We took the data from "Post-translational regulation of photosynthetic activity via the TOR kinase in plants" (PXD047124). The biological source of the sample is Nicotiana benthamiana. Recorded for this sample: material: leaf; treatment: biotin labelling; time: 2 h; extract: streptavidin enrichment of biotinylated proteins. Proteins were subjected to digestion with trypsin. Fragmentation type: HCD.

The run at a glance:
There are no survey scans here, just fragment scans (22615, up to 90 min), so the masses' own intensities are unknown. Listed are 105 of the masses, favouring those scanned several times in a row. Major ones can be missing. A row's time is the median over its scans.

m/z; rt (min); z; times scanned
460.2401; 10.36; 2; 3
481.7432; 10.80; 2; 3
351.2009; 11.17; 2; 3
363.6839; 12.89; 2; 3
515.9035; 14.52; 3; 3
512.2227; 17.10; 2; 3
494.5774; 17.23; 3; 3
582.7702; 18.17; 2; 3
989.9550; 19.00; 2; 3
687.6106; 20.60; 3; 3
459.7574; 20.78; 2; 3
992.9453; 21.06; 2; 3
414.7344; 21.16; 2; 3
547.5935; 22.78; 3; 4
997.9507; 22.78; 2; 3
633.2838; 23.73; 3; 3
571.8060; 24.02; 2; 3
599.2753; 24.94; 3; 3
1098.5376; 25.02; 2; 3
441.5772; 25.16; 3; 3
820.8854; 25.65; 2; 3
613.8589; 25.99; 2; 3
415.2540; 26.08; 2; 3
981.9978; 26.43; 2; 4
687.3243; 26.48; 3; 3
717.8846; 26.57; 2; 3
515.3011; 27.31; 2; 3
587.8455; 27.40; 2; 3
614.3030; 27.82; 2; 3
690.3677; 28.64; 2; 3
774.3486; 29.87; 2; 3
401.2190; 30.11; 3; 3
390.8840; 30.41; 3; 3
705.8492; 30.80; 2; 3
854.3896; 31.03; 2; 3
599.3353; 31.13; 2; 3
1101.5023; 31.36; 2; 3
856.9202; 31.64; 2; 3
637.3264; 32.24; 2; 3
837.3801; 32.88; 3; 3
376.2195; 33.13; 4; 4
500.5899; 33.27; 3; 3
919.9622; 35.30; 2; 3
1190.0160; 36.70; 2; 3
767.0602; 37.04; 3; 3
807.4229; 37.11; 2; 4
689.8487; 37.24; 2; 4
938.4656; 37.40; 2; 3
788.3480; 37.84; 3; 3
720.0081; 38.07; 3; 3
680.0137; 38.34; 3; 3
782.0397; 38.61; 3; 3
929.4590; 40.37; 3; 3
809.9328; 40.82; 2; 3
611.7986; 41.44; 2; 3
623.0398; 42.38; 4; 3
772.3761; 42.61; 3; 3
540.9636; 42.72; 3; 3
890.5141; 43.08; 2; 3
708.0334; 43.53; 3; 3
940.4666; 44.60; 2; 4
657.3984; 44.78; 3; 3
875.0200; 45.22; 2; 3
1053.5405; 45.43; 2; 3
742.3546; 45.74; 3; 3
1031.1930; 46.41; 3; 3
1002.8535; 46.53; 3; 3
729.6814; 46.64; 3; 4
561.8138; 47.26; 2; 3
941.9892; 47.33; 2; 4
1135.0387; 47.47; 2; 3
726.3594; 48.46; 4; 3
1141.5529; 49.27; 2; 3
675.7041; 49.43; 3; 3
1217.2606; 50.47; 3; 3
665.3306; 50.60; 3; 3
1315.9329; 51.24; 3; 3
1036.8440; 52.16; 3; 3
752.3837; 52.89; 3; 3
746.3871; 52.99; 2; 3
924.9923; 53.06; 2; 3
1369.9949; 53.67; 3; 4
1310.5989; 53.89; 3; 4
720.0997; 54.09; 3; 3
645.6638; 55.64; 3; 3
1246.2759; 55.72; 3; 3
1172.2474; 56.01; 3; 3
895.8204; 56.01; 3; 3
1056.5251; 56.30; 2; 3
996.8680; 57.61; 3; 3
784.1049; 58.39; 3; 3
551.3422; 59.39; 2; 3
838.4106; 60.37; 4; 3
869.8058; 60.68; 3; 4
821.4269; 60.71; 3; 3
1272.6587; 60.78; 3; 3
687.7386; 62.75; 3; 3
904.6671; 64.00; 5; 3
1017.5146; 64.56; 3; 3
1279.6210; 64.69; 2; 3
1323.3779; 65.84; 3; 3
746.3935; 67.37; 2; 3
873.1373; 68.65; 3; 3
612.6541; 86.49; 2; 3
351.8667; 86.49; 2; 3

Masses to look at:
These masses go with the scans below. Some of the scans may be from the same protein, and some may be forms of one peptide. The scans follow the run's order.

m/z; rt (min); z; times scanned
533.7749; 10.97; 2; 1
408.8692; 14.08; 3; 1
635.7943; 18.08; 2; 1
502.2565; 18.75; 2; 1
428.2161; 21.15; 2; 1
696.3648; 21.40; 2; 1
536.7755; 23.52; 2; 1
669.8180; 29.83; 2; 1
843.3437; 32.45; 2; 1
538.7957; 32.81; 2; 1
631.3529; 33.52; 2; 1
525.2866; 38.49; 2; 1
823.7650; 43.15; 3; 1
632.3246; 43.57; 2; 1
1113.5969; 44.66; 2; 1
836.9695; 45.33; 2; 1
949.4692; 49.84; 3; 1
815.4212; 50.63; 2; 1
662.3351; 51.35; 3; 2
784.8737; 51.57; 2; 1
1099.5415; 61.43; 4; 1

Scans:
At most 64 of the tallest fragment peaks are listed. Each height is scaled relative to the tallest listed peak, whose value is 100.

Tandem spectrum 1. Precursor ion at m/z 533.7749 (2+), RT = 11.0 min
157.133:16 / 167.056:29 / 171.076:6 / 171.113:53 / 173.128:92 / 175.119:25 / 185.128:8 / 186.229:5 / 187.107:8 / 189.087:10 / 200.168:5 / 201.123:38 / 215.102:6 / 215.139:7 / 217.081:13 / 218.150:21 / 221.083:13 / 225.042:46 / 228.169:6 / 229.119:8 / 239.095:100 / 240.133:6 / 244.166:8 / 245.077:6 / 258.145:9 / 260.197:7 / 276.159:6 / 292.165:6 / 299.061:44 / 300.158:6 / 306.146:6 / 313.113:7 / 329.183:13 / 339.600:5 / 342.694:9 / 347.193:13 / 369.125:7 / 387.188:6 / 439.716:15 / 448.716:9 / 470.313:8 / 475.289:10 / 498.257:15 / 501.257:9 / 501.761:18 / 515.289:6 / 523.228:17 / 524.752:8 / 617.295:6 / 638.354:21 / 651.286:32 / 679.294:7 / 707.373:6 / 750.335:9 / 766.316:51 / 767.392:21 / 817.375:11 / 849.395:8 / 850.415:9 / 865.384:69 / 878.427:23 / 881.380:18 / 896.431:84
Leading candidate: AIDEYKEAK
ID confidence: 0.99
Labelled peaks:
mz,ion
157.133,a2
185.128,b2
201.123,y2-NH3
218.150,y2
300.158,b3
329.183,y3-H2O
347.193,y3
475.289,y4
498.257,y8++
638.354,y5
767.392,y6
849.395,b7
865.384,y7-NH3

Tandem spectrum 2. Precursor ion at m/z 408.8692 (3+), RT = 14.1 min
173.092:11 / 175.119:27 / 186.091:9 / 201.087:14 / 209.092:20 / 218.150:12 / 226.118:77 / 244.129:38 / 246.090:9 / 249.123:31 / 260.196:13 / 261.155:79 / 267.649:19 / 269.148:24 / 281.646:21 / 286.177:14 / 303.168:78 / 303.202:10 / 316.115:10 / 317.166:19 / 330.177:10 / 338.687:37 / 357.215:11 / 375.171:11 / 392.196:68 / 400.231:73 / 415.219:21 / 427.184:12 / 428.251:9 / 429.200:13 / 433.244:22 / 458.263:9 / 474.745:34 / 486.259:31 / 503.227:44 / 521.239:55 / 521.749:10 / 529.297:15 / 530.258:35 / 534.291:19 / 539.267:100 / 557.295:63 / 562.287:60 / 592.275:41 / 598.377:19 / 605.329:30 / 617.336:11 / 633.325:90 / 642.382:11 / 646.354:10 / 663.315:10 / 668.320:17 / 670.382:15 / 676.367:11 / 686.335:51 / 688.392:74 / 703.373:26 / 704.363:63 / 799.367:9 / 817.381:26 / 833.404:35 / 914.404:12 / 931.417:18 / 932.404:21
Leading candidate: LKDM[+15.9949]LSEMNK
ID confidence: 0.65
Competing matches: something unlisted (prob. 0.35)
Labelled peaks:
mz,ion
244.129,y2-NH3
261.155,y2
357.215,b3
375.171,y3-NH3
392.196,y3
503.227,y4-H2O
521.239,y4
617.336,b5
676.367,a6
704.363,b6
833.404,b7

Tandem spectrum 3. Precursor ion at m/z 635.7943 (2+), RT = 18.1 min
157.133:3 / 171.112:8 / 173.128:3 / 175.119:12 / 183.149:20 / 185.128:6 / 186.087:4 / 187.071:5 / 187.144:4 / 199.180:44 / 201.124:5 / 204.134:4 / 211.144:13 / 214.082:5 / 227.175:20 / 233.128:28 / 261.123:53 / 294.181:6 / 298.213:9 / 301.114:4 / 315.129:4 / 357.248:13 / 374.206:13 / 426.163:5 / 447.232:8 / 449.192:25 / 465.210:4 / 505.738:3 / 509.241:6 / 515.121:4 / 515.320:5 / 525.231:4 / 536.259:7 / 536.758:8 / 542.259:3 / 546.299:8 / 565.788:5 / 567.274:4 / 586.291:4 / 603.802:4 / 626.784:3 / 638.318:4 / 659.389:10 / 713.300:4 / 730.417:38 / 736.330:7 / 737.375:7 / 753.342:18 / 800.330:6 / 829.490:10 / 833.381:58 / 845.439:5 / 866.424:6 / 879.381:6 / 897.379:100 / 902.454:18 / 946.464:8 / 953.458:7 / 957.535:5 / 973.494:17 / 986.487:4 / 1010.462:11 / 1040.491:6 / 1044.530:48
Leading candidate: YPIPSTM[+15.9949]C[+57.0215]TGK
ID confidence: 0.99
Labelled peaks:
mz,ion
204.134,y2
233.128,a2
261.123,b2
374.206,b3
449.192,y8++
465.210,y4
505.738,y9++
626.784,prec-H2O++
713.300,y6
736.330,y7-CH4SO
800.330,y7
833.381,y8-CH4SO
897.379,y8
946.464,y9-CH4SO
1010.462,y9
Likely also present: IIAAGDSQSAPLK, charge 2, m/z 635.85; its peaks: b2 227.175, b3 298.213, y3 357.248, y5 515.320, y8 845.439, y9 902.454, y10 973.494, y11 1044.530

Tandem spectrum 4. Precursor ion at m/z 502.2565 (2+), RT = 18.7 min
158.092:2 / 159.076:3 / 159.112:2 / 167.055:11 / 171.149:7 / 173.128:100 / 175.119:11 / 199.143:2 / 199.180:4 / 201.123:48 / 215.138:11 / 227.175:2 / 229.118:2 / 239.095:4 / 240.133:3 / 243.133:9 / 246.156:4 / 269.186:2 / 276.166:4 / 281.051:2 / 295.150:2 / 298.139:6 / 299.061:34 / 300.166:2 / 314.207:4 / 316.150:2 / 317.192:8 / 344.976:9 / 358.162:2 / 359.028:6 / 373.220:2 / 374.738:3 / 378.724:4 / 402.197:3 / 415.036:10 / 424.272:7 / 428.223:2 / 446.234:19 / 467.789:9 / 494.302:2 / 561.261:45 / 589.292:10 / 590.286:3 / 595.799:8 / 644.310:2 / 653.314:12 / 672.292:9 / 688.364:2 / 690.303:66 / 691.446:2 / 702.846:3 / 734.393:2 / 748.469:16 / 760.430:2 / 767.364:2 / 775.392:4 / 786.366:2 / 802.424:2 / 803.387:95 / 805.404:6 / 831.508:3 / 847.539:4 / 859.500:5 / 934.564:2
Leading candidate: SLLEDEAAR
ID confidence: 0.99
Labelled peaks:
mz,ion
158.092,y1-NH3
173.128,a2
175.119,y1
199.180,internal LL-CO
201.123,b2
215.138,internal LE-CO
227.175,internal LL
243.133,internal LE
246.156,y2
300.166,y3-NH3
314.207,b3
317.192,y3
358.162,internal LED
402.197,y7++
428.223,y4-H2O
446.234,y4
561.261,y5
672.292,y6-H2O
690.303,y6
786.366,y7-NH3
803.387,y7

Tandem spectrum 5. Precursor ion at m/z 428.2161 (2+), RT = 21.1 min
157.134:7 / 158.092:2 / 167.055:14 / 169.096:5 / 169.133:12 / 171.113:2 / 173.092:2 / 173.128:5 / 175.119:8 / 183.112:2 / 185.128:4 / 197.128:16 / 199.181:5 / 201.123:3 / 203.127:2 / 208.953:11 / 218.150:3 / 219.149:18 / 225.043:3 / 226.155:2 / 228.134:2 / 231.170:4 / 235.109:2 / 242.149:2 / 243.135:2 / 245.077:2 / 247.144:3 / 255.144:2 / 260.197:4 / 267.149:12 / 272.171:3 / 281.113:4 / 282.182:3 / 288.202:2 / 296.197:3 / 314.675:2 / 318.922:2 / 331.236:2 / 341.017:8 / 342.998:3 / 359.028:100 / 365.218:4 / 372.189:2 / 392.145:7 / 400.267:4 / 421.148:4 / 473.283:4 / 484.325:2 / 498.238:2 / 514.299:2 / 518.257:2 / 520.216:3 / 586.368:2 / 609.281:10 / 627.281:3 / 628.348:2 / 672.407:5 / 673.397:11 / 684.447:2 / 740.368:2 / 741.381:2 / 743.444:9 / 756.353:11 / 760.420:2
Leading candidate: VFEDFAK
ID confidence: 0.80
Competing matches: something unlisted (prob. 0.20)
Labelled peaks:
mz,ion
201.123,y2-NH3
218.150,y2
219.149,a2
247.144,b2
365.218,y3
609.281,y5
756.353,y6

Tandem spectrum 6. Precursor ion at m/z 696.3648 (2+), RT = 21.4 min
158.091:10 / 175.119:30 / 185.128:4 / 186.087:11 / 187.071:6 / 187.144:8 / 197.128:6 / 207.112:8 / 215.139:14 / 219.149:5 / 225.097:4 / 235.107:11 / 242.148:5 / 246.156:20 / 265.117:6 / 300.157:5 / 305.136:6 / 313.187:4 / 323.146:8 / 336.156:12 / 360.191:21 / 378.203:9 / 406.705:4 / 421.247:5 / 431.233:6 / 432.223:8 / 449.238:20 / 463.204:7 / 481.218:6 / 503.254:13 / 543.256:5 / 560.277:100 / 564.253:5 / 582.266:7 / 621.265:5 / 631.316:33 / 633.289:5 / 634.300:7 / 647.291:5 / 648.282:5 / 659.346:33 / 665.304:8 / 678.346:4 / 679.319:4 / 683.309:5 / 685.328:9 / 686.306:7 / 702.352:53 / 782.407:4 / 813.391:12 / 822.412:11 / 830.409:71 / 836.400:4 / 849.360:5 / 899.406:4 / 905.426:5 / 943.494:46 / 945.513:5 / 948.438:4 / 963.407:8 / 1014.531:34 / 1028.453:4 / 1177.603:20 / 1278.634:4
Leading candidate: LTYALQAAQQER
ID confidence: 0.99
Labelled peaks:
mz,ion
158.091,y1-NH3
175.119,y1
185.128,internal AL
187.144,a2
197.128,b2-H2O
207.112,internal YA-CO
215.139,b2
235.107,internal YA
242.148,internal LQ
265.117,internal TY
313.187,internal ALQ
336.156,internal TYA
360.191,b3-H2O
378.203,b3
406.705,y7-H2O++
421.247,a4
431.233,b4-H2O
432.223,y3
449.238,b4
543.256,y4-NH3
560.277,y4
631.316,y5
685.328,y6-NH3
702.352,y6
813.391,y7-NH3
830.409,y7
943.494,y8
1014.531,y9
1177.603,y10
1278.634,y11

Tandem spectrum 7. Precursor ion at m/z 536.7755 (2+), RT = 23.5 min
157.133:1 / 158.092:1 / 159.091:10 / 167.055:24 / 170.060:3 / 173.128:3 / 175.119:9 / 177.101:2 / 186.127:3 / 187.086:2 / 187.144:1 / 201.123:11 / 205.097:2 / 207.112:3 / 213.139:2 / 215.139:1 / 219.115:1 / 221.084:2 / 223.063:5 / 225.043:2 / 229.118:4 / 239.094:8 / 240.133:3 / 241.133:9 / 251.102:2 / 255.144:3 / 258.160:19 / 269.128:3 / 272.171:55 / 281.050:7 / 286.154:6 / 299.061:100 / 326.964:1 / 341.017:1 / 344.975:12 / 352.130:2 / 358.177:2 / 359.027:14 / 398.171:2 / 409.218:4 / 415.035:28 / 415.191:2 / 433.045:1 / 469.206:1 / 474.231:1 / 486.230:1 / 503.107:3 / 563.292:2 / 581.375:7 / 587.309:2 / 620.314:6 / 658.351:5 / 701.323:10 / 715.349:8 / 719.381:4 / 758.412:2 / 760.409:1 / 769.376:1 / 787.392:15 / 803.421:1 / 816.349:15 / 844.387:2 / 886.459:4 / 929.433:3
Leading candidate: WVEALSDPR
ID confidence: 0.99
Labelled peaks:
mz,ion
158.092,y1-NH3
159.091,immonium W
175.119,y1
255.144,y2-NH3
258.160,a2
272.171,y2
286.154,b2
415.191,b3
474.231,y4
486.230,b4
587.309,y5
658.351,y6
769.376,y7-H2O
787.392,y7
886.459,y8

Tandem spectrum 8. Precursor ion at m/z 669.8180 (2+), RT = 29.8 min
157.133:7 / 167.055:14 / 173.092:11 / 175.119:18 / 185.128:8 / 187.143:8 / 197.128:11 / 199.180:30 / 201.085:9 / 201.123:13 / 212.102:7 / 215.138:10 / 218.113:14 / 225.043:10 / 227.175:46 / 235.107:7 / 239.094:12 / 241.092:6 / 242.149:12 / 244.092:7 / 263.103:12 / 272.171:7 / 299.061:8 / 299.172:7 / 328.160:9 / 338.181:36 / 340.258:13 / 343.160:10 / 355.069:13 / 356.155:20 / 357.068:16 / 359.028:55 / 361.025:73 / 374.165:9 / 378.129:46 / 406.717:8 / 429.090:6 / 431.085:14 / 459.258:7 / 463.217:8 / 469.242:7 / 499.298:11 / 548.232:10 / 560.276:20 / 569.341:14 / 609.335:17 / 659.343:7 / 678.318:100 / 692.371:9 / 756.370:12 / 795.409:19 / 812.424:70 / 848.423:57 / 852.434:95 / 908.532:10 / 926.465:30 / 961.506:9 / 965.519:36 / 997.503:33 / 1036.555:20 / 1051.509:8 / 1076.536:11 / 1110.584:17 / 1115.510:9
Leading candidate: FDDIGIPQDYR
ID confidence: 0.99
Labelled peaks:
mz,ion
175.119,y1
235.107,a2
263.103,b2
338.181,y2
378.129,b3
548.232,b5
678.318,y5
848.423,y7
961.506,y8
1076.536,y9

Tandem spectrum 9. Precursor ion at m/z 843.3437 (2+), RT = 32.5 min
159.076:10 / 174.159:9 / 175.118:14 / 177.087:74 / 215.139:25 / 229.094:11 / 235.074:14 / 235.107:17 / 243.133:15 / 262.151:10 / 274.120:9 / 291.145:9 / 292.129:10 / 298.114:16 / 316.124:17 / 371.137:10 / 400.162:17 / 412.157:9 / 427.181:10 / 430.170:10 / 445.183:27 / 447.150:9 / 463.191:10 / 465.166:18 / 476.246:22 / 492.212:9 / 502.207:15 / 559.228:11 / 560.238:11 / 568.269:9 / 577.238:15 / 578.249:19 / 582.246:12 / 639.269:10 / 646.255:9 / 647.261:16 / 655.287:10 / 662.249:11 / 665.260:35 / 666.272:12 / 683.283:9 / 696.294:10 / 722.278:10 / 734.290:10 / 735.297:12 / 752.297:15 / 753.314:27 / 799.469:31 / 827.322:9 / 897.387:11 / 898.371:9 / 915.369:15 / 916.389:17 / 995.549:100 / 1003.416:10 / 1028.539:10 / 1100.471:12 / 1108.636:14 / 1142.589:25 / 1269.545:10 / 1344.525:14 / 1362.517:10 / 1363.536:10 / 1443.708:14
Leading candidate: GGGGSFGYSYGGGSGGGFSA
ID confidence: 0.99
Labelled peaks:
mz,ion
159.076,y2-H2O
177.087,y2
229.094,b4
274.120,internal GSF-H2O
292.129,internal GSF
298.114,b5-H2O
316.124,b5
445.183,b6-H2O
463.191,b6
502.207,b7-H2O
582.246,y7
639.269,y8
665.260,b8-H2O
683.283,b8
696.294,y9
735.297,y10-H2O
752.297,b9-H2O
753.314,y10
898.371,y11-H2O
915.369,b10-H2O
916.389,y11
1003.416,y12
1344.525,b17-H2O
1362.517,b17

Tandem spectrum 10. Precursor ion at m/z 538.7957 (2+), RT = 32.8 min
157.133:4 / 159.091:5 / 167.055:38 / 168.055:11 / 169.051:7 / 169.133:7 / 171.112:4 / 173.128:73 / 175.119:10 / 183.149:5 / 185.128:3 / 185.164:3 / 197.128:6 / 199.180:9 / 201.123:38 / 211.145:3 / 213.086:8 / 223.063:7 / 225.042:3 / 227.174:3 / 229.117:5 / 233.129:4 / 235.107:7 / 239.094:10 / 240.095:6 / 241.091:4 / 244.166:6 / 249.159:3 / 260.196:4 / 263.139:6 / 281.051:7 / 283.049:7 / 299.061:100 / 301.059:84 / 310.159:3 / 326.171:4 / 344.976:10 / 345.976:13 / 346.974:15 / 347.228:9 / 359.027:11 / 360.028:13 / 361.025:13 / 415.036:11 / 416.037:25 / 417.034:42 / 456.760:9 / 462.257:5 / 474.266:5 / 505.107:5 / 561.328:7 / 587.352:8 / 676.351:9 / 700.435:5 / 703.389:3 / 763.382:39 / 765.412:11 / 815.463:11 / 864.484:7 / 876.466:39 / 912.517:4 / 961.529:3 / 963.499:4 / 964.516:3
Leading candidate: SLLSDVDSLK
ID confidence: 0.99
Labelled peaks:
mz,ion
173.128,a2
201.123,b2
260.196,y2
347.228,y3
462.257,y4
561.328,y5
676.351,y6
763.382,y7
876.466,y8

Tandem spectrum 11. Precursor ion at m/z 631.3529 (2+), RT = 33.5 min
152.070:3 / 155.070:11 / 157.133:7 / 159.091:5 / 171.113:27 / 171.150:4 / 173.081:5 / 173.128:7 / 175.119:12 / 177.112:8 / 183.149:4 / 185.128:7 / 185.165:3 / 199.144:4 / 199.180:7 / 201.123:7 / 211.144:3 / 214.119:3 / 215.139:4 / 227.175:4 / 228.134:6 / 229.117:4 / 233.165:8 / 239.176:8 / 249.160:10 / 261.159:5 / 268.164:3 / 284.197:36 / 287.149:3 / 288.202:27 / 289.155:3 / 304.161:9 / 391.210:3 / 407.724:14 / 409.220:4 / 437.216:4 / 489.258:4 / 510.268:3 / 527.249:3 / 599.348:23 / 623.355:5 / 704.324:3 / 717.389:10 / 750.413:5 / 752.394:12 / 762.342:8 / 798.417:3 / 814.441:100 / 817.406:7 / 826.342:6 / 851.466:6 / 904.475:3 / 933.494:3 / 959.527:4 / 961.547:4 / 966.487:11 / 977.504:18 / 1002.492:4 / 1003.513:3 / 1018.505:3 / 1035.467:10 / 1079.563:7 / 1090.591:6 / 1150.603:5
Leading candidate: GILYPSINDIR isolated at M+1
ID confidence: 0.99
Labelled peaks:
mz,ion
171.113,b2
173.128,internal SI-CO
175.119,y1
199.180,internal IL-CO
201.123,internal SI
227.175,internal IL
228.134,internal IN
229.117,internal DI
284.197,b3
288.202,y2
407.724,y7++
489.258,y8++
527.249,internal PSIND
717.389,y6
814.441,y7
977.504,y8
1090.591,y9

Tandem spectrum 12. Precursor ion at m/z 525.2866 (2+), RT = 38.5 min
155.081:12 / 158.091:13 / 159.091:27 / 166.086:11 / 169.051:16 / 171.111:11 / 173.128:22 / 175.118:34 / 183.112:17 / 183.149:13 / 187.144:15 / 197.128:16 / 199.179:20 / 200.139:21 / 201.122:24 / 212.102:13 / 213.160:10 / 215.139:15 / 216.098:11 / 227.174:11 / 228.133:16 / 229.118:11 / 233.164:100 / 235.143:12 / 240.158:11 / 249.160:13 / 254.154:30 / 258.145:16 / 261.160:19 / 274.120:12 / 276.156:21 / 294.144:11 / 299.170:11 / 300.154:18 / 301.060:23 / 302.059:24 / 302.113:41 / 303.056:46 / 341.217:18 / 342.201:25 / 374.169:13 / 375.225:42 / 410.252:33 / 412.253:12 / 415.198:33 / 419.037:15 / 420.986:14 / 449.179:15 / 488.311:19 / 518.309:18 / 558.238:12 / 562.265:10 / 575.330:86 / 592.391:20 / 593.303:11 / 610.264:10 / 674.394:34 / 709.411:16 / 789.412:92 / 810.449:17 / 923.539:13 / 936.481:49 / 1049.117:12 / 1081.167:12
Leading candidate: LFDWIVEK
ID confidence: 0.95
Labelled peaks:
mz,ion
159.091,immonium W
233.164,a2
258.145,y2-H2O
261.160,b2
276.156,y2
342.201,internal IVE
375.225,y3
415.198,internal DWI
488.311,y4
562.265,b4
674.394,y5
789.412,y6
936.481,y7

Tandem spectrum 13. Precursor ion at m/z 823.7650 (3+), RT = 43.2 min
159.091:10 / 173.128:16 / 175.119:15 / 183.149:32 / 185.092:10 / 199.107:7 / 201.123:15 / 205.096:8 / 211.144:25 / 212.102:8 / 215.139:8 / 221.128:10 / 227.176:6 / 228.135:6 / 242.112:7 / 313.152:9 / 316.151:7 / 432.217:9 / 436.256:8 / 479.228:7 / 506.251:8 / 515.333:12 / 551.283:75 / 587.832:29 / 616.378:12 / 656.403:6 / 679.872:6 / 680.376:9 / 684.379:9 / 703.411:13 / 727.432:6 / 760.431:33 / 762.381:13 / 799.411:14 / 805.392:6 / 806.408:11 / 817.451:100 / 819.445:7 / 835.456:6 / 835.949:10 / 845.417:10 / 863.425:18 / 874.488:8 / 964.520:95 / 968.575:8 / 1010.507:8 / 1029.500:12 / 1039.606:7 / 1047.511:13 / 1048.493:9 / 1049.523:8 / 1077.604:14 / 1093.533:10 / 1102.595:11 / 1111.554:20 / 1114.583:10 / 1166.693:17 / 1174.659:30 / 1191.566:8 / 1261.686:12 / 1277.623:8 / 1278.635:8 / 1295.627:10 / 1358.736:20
Leading candidate: FTPPQLDPNTPSPIFGGSTGGLLR
ID confidence: 0.99
Labelled peaks:
mz,ion
175.119,y1
183.149,internal PI-CO
185.092,internal PS
199.107,internal TP
205.096,internal FG
211.144,internal PI
212.102,internal PN
221.128,a2
227.176,internal LL
228.135,internal GGL
313.152,internal PNT
436.256,internal PPQL
515.333,y5
551.283,internal PPQLD
587.832,y12++
616.378,y6
679.872,y14++
680.376,y14++ iso1
684.379,b6
703.411,y7
760.431,y8
817.451,y9
835.949,y17++
964.520,y10
1077.604,y11
1093.533,b10-H2O
1111.554,b10
1174.659,y12
1191.566,b11-NH3
1261.686,y13
1277.623,b12-H2O
1278.635,b12-H2O iso1
1295.627,b12
1358.736,y14

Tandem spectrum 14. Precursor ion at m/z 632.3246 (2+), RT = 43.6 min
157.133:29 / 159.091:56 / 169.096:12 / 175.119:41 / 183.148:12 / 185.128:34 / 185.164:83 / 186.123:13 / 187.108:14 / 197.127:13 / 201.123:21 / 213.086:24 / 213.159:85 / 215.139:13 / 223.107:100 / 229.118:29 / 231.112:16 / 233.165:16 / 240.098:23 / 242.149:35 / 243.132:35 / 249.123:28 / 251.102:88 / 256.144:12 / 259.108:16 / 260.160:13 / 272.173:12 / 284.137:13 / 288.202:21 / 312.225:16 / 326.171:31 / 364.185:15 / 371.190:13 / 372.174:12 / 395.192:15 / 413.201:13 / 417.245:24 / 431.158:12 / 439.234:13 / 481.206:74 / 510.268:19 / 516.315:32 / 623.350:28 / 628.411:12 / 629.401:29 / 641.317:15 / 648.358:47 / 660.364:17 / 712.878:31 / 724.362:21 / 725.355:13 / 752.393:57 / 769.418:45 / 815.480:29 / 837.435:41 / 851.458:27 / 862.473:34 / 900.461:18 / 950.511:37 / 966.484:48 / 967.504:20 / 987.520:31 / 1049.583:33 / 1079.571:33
Leading candidate: EFGDWLVEIR
ID confidence: 0.95
Labelled peaks:
mz,ion
159.091,immonium W
175.119,y1
249.123,a2
259.108,b2-H2O
288.202,y2
417.245,y3
431.158,b4-H2O
516.315,y4
629.401,y5
815.480,y6
987.520,y8

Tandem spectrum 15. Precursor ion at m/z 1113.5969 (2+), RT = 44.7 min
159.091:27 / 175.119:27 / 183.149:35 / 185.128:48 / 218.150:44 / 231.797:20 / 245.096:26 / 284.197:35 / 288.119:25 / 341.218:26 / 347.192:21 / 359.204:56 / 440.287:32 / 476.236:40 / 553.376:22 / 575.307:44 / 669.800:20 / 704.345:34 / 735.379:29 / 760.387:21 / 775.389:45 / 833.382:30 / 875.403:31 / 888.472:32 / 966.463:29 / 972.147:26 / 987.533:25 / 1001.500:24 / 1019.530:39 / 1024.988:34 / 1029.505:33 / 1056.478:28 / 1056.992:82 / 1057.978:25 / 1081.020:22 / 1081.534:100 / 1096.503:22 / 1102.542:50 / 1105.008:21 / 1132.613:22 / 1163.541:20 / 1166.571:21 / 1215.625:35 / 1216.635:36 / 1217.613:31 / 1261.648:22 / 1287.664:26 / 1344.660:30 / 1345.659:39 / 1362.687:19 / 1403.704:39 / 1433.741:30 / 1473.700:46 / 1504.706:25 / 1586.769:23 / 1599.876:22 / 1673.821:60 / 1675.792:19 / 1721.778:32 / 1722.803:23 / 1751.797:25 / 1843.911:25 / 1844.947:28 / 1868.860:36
Leading candidate: ALVVGISLEEINLDENDAIAK
ID confidence: 0.99
Labelled peaks:
mz,ion
185.128,b2
218.150,y2
284.197,b3
341.218,internal INL
440.287,b5
553.376,b6
760.387,y7
875.403,y8
1102.542,y10
1215.625,y11
1344.660,y12
1345.659,y12 iso1
1473.700,y13
1586.769,y14
1673.821,y15
1843.911,y17
Likely also present: LPM[+15.9949]FGC[+57.0215]TDATQVLAEVEEAK, charge 2, m/z 1113.03; its peaks: y3 347.192, y4 476.236, y5 575.307, y6 704.345, y8 888.472, y9 987.533, y11 1216.635

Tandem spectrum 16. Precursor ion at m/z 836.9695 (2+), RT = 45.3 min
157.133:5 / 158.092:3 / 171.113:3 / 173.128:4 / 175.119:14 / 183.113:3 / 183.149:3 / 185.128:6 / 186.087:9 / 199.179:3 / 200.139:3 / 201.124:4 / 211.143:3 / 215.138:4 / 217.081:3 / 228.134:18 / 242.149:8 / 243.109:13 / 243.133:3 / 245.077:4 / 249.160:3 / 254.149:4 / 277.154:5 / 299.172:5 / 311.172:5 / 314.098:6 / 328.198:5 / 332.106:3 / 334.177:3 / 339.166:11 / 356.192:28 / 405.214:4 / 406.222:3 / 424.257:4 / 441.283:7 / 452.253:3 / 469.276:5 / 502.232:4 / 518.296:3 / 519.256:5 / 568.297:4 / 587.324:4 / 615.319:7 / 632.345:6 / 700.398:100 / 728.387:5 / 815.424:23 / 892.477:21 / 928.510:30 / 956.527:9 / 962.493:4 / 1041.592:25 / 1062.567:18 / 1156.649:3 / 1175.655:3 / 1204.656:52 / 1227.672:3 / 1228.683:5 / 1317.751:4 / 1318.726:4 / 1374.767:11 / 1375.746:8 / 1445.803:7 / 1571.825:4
Leading candidate: INAGIYLLDPSILDR
ID confidence: 0.99
Labelled peaks:
mz,ion
158.092,y1-NH3
171.113,internal GI
173.128,internal SI-CO
175.119,y1
183.113,internal SI-H2O
186.087,internal NA
200.139,a2
201.124,internal SI
228.134,b2
242.149,internal AGI
243.109,internal NAG
249.160,internal IY-CO
277.154,internal IY
299.172,b3
328.198,a4
334.177,internal GIY
339.166,b4-NH3
356.192,b4
405.214,internal AGIY
441.283,a5
452.253,b5-NH3
469.276,b5
615.319,b6-NH3
632.345,b6
700.398,y6
815.424,y7
928.510,y8
1041.592,y9
1204.656,y10
1317.751,y11
1374.767,y12
1445.803,y13

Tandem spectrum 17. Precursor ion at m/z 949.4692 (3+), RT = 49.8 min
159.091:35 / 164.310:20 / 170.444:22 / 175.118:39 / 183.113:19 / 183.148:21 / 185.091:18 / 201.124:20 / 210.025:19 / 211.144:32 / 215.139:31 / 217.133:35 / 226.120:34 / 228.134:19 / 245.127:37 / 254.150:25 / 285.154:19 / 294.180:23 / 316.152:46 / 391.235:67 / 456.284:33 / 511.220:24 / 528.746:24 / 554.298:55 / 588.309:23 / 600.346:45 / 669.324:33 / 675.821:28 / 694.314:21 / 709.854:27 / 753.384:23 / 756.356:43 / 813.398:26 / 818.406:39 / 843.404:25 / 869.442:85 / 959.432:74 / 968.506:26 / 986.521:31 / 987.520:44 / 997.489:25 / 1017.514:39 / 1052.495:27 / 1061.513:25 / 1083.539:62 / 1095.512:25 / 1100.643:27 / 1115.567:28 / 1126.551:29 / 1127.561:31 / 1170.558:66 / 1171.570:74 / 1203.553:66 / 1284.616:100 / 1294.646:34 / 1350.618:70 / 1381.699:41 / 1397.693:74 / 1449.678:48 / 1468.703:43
Leading candidate: DKLVDDSGEPFFVLNSDVISDYPFK
ID confidence: 0.90
Labelled peaks:
mz,ion
183.113,internal IS-H2O
201.124,internal IS
217.133,internal PF-CO
226.120,b2-H2O
228.134,internal LN
245.127,internal PF
294.180,y2
316.152,internal ISD
391.235,y3
456.284,b4
528.746,b10++
554.298,y4
669.324,y5
675.821,b12++
756.356,y6
869.442,y7
959.432,b9
968.506,y8
1083.539,y9
1170.558,y10
1171.570,y10 iso1
1203.553,b11
1284.616,y11
1350.618,b12
1397.693,y12
1449.678,b13

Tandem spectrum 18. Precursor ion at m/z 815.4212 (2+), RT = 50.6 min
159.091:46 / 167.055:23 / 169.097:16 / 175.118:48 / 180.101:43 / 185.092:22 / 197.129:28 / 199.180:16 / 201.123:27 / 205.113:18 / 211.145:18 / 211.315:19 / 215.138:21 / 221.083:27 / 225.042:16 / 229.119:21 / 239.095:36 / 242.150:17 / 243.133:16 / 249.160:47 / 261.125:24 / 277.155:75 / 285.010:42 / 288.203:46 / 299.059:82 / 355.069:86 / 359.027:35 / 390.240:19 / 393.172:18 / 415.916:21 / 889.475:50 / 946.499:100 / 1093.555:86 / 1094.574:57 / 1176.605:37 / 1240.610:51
Leading candidate: YLIM[+15.9949]FGPLFEDLR
ID confidence: 0.99
Labelled peaks:
mz,ion
175.118,y1
249.160,a2
277.155,b2
288.203,y2
390.240,b3
889.475,y7
946.499,y8
1093.555,y9
1176.605,y10-CH4SO
1240.610,y10

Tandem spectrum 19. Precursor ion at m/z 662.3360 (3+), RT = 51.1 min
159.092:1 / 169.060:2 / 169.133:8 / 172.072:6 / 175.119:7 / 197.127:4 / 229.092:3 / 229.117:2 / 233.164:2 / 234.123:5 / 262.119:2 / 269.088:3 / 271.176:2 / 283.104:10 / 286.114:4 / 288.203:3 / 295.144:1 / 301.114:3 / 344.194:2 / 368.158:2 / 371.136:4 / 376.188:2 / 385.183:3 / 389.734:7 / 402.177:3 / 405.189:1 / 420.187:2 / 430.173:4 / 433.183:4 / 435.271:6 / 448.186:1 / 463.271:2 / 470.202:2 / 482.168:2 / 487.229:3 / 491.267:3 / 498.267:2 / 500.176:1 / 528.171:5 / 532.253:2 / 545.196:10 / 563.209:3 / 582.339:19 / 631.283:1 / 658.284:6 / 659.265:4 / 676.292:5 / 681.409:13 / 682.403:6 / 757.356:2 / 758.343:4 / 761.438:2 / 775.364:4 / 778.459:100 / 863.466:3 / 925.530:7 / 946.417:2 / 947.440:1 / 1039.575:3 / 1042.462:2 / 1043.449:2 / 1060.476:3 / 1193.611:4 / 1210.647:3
Leading candidate: EGNFDLVGNNFPVFFIR
ID confidence: 0.99
Labelled peaks:
mz,ion
169.060,b2-H2O
169.133,internal PV-CO
172.072,internal GN
175.119,y1
197.127,internal PV
229.092,internal NN
229.117,internal DL
234.123,internal NF-CO
262.119,internal NF
271.176,y2-NH3
283.104,b3-H2O
286.114,internal GNN
288.203,y2
295.144,internal FF
301.114,b3
376.188,internal FDL
385.183,internal VGNN
389.734,y6++
420.187,a4
430.173,b4-H2O
433.183,internal GNNF
435.271,y3
448.186,b4
463.271,y7++
491.267,internal FPVF
545.196,b5-H2O
563.209,b5
582.339,y4
658.284,b6-H2O
659.265,b6-NH3
676.292,b6
681.409,y5
757.356,b7-H2O
758.343,b7-NH3
761.438,y6-NH3
775.364,b7
778.459,y6
925.530,y7
946.417,b9
1039.575,y8
1042.462,b10-H2O
1043.449,b10-NH3
1060.476,b10
1193.611,y10-NH3
1210.647,y10

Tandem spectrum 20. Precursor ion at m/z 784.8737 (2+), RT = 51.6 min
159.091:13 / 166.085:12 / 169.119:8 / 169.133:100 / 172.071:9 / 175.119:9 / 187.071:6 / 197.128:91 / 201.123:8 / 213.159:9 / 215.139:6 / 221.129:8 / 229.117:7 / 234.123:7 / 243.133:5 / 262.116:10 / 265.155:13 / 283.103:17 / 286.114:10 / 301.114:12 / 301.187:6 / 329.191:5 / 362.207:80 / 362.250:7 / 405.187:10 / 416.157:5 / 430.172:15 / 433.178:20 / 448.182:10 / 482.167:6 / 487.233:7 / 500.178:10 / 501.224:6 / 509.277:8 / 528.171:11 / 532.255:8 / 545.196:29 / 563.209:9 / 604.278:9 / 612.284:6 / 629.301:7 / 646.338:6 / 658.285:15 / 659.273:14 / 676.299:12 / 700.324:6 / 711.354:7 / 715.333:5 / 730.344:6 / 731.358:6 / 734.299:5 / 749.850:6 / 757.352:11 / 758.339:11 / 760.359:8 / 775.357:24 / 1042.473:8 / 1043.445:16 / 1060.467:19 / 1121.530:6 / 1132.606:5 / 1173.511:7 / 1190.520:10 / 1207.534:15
Relative to scan 19, the neutral mass is about 416.25 Da lighter. Shared peaks include that scan's b3, b4, b5, b6, b7 and b10. Moved by the same mass: that scan's y4 to 166.085 (y1 here), y5 to 265.155 (y2 here), y6 to 362.207 (y3 here), y7 to 509.277 (y4 here).
Leading candidate: EGNFDLVGNNFPVF
ID confidence: 0.99
Labelled peaks:
mz,ion
166.085,y1
169.133,internal PV-CO
172.071,internal GN
187.071,b2
197.128,internal PV
201.123,internal DL-CO
213.159,internal LV
229.117,internal DL
234.123,internal NF-CO
262.116,internal NF
265.155,y2
283.103,b3-H2O
286.114,internal GNN
301.114,b3
362.207,y3
430.172,b4-H2O
448.182,b4
509.277,y4
545.196,b5-H2O
563.209,b5
658.285,b6-H2O
659.273,b6-NH3
676.299,b6
757.352,b7-H2O
758.339,b7-NH3
775.357,b7
1043.445,b10-NH3
1060.467,b10
1190.520,b11-NH3
1207.534,b11

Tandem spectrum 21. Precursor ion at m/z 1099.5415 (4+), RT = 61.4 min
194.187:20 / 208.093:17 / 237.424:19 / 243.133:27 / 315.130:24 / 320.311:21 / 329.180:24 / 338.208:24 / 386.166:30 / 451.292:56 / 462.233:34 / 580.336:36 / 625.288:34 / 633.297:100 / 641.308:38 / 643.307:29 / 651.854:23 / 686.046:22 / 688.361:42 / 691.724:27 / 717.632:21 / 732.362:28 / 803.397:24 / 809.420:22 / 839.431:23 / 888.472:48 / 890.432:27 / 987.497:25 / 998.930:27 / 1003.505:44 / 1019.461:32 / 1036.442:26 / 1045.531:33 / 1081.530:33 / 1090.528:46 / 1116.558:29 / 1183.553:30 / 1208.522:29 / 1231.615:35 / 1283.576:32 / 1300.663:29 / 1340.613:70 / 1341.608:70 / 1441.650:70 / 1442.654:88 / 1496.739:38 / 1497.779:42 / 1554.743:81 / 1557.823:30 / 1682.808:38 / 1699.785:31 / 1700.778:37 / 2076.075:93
Leading candidate: no reliable match

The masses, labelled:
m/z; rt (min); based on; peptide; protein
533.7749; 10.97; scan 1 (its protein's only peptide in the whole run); AIDEYKEAK; Inactive serine/threonine-protein kinase At1g67470-like (A0A1U7YBC7) (rests on one peptide)
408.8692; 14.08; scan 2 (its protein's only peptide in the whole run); LKDM[+15.9949]LSEMNK (uncertain); GDSL esterase/lipase At2g23540 (A0A1U7Y274), if the peptide is right (rests on one peptide)
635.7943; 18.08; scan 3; YPIPSTM[+15.9949]C[+57.0215]TGK; cat1
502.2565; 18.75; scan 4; SLLEDEAAR; a variant or close relative of cat1
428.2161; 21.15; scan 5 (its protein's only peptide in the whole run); VFEDFAK (uncertain); Protein YLS3-like (A0A1U7VFH1), if the peptide is right (rests on one peptide)
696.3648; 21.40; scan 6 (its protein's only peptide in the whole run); LTYALQAAQQER; Uncharacterized protein LOC104232558 isoform X1 (A0A1U7X336) (rests on one peptide)
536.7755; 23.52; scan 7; WVEALSDPR; cat1
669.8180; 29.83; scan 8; FDDIGIPQDYR; cat1
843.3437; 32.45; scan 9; GGGGSFGYSYGGGSGGGFSA; KRT9 of Homo sapiens (or a close relative), a contaminant
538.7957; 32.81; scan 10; SLLSDVDSLK; Exocyst complex component (A0A1U7WVY9)
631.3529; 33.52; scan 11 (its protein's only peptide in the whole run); GILYPSINDIR isolated at M+1; Malic enzyme (A0A1U7XW71) (rests on one peptide)
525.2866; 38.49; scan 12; LFDWIVEK; Myosin-17-like (A0A1U7YHH6)
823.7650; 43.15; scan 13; FTPPQLDPNTPSPIFGGSTGGLLR; psaD
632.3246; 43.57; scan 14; EFGDWLVEIR; Exocyst complex component (A0A1U7WVY9)
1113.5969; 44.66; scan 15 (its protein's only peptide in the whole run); ALVVGISLEEINLDENDAIAK; Uncharacterized protein LOC104218248 (A0A1U7VFZ6) (rests on one peptide)
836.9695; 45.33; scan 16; INAGIYLLDPSILDR; Mannose-1-phosphate guanylyltransferase 1 isoform X1 (A0AC58UFP3)
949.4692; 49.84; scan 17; DKLVDDSGEPFFVLNSDVISDYPFK; Mannose-1-phosphate guanylyltransferase 1 isoform X1 (A0AC58UFP3)
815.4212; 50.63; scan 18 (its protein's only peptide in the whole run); YLIM[+15.9949]FGPLFEDLR; Uncharacterized protein LOC104221573 (A0A1U7VX32) (rests on one peptide)
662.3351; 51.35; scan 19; EGNFDLVGNNFPVFFIR; cat1
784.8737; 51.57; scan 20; EGNFDLVGNNFPVF; cat1
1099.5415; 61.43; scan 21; unknown; -

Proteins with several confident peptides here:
- Scans 3, 4, 7, 8, 19 and 20: 6 peptides of Catalase (cat1, L0SS91, Nicotiana tabacum) or of its close relatives.
- Scans 10 and 14: 2 peptides of Exocyst complex component (LOC104232526, A0A1U7WVY9, Nicotiana sylvestris). These scans cover residues 90-99 and 207-216 of its 800 residues.
- Scans 16 and 17: 2 peptides of Mannose-1-phosphate guanylyltransferase 1 isoform X1 (LOC107771893, A0AC58UFP3, Nicotiana tabacum). These scans cover residues 122-146 and 199-213 of its 388 residues.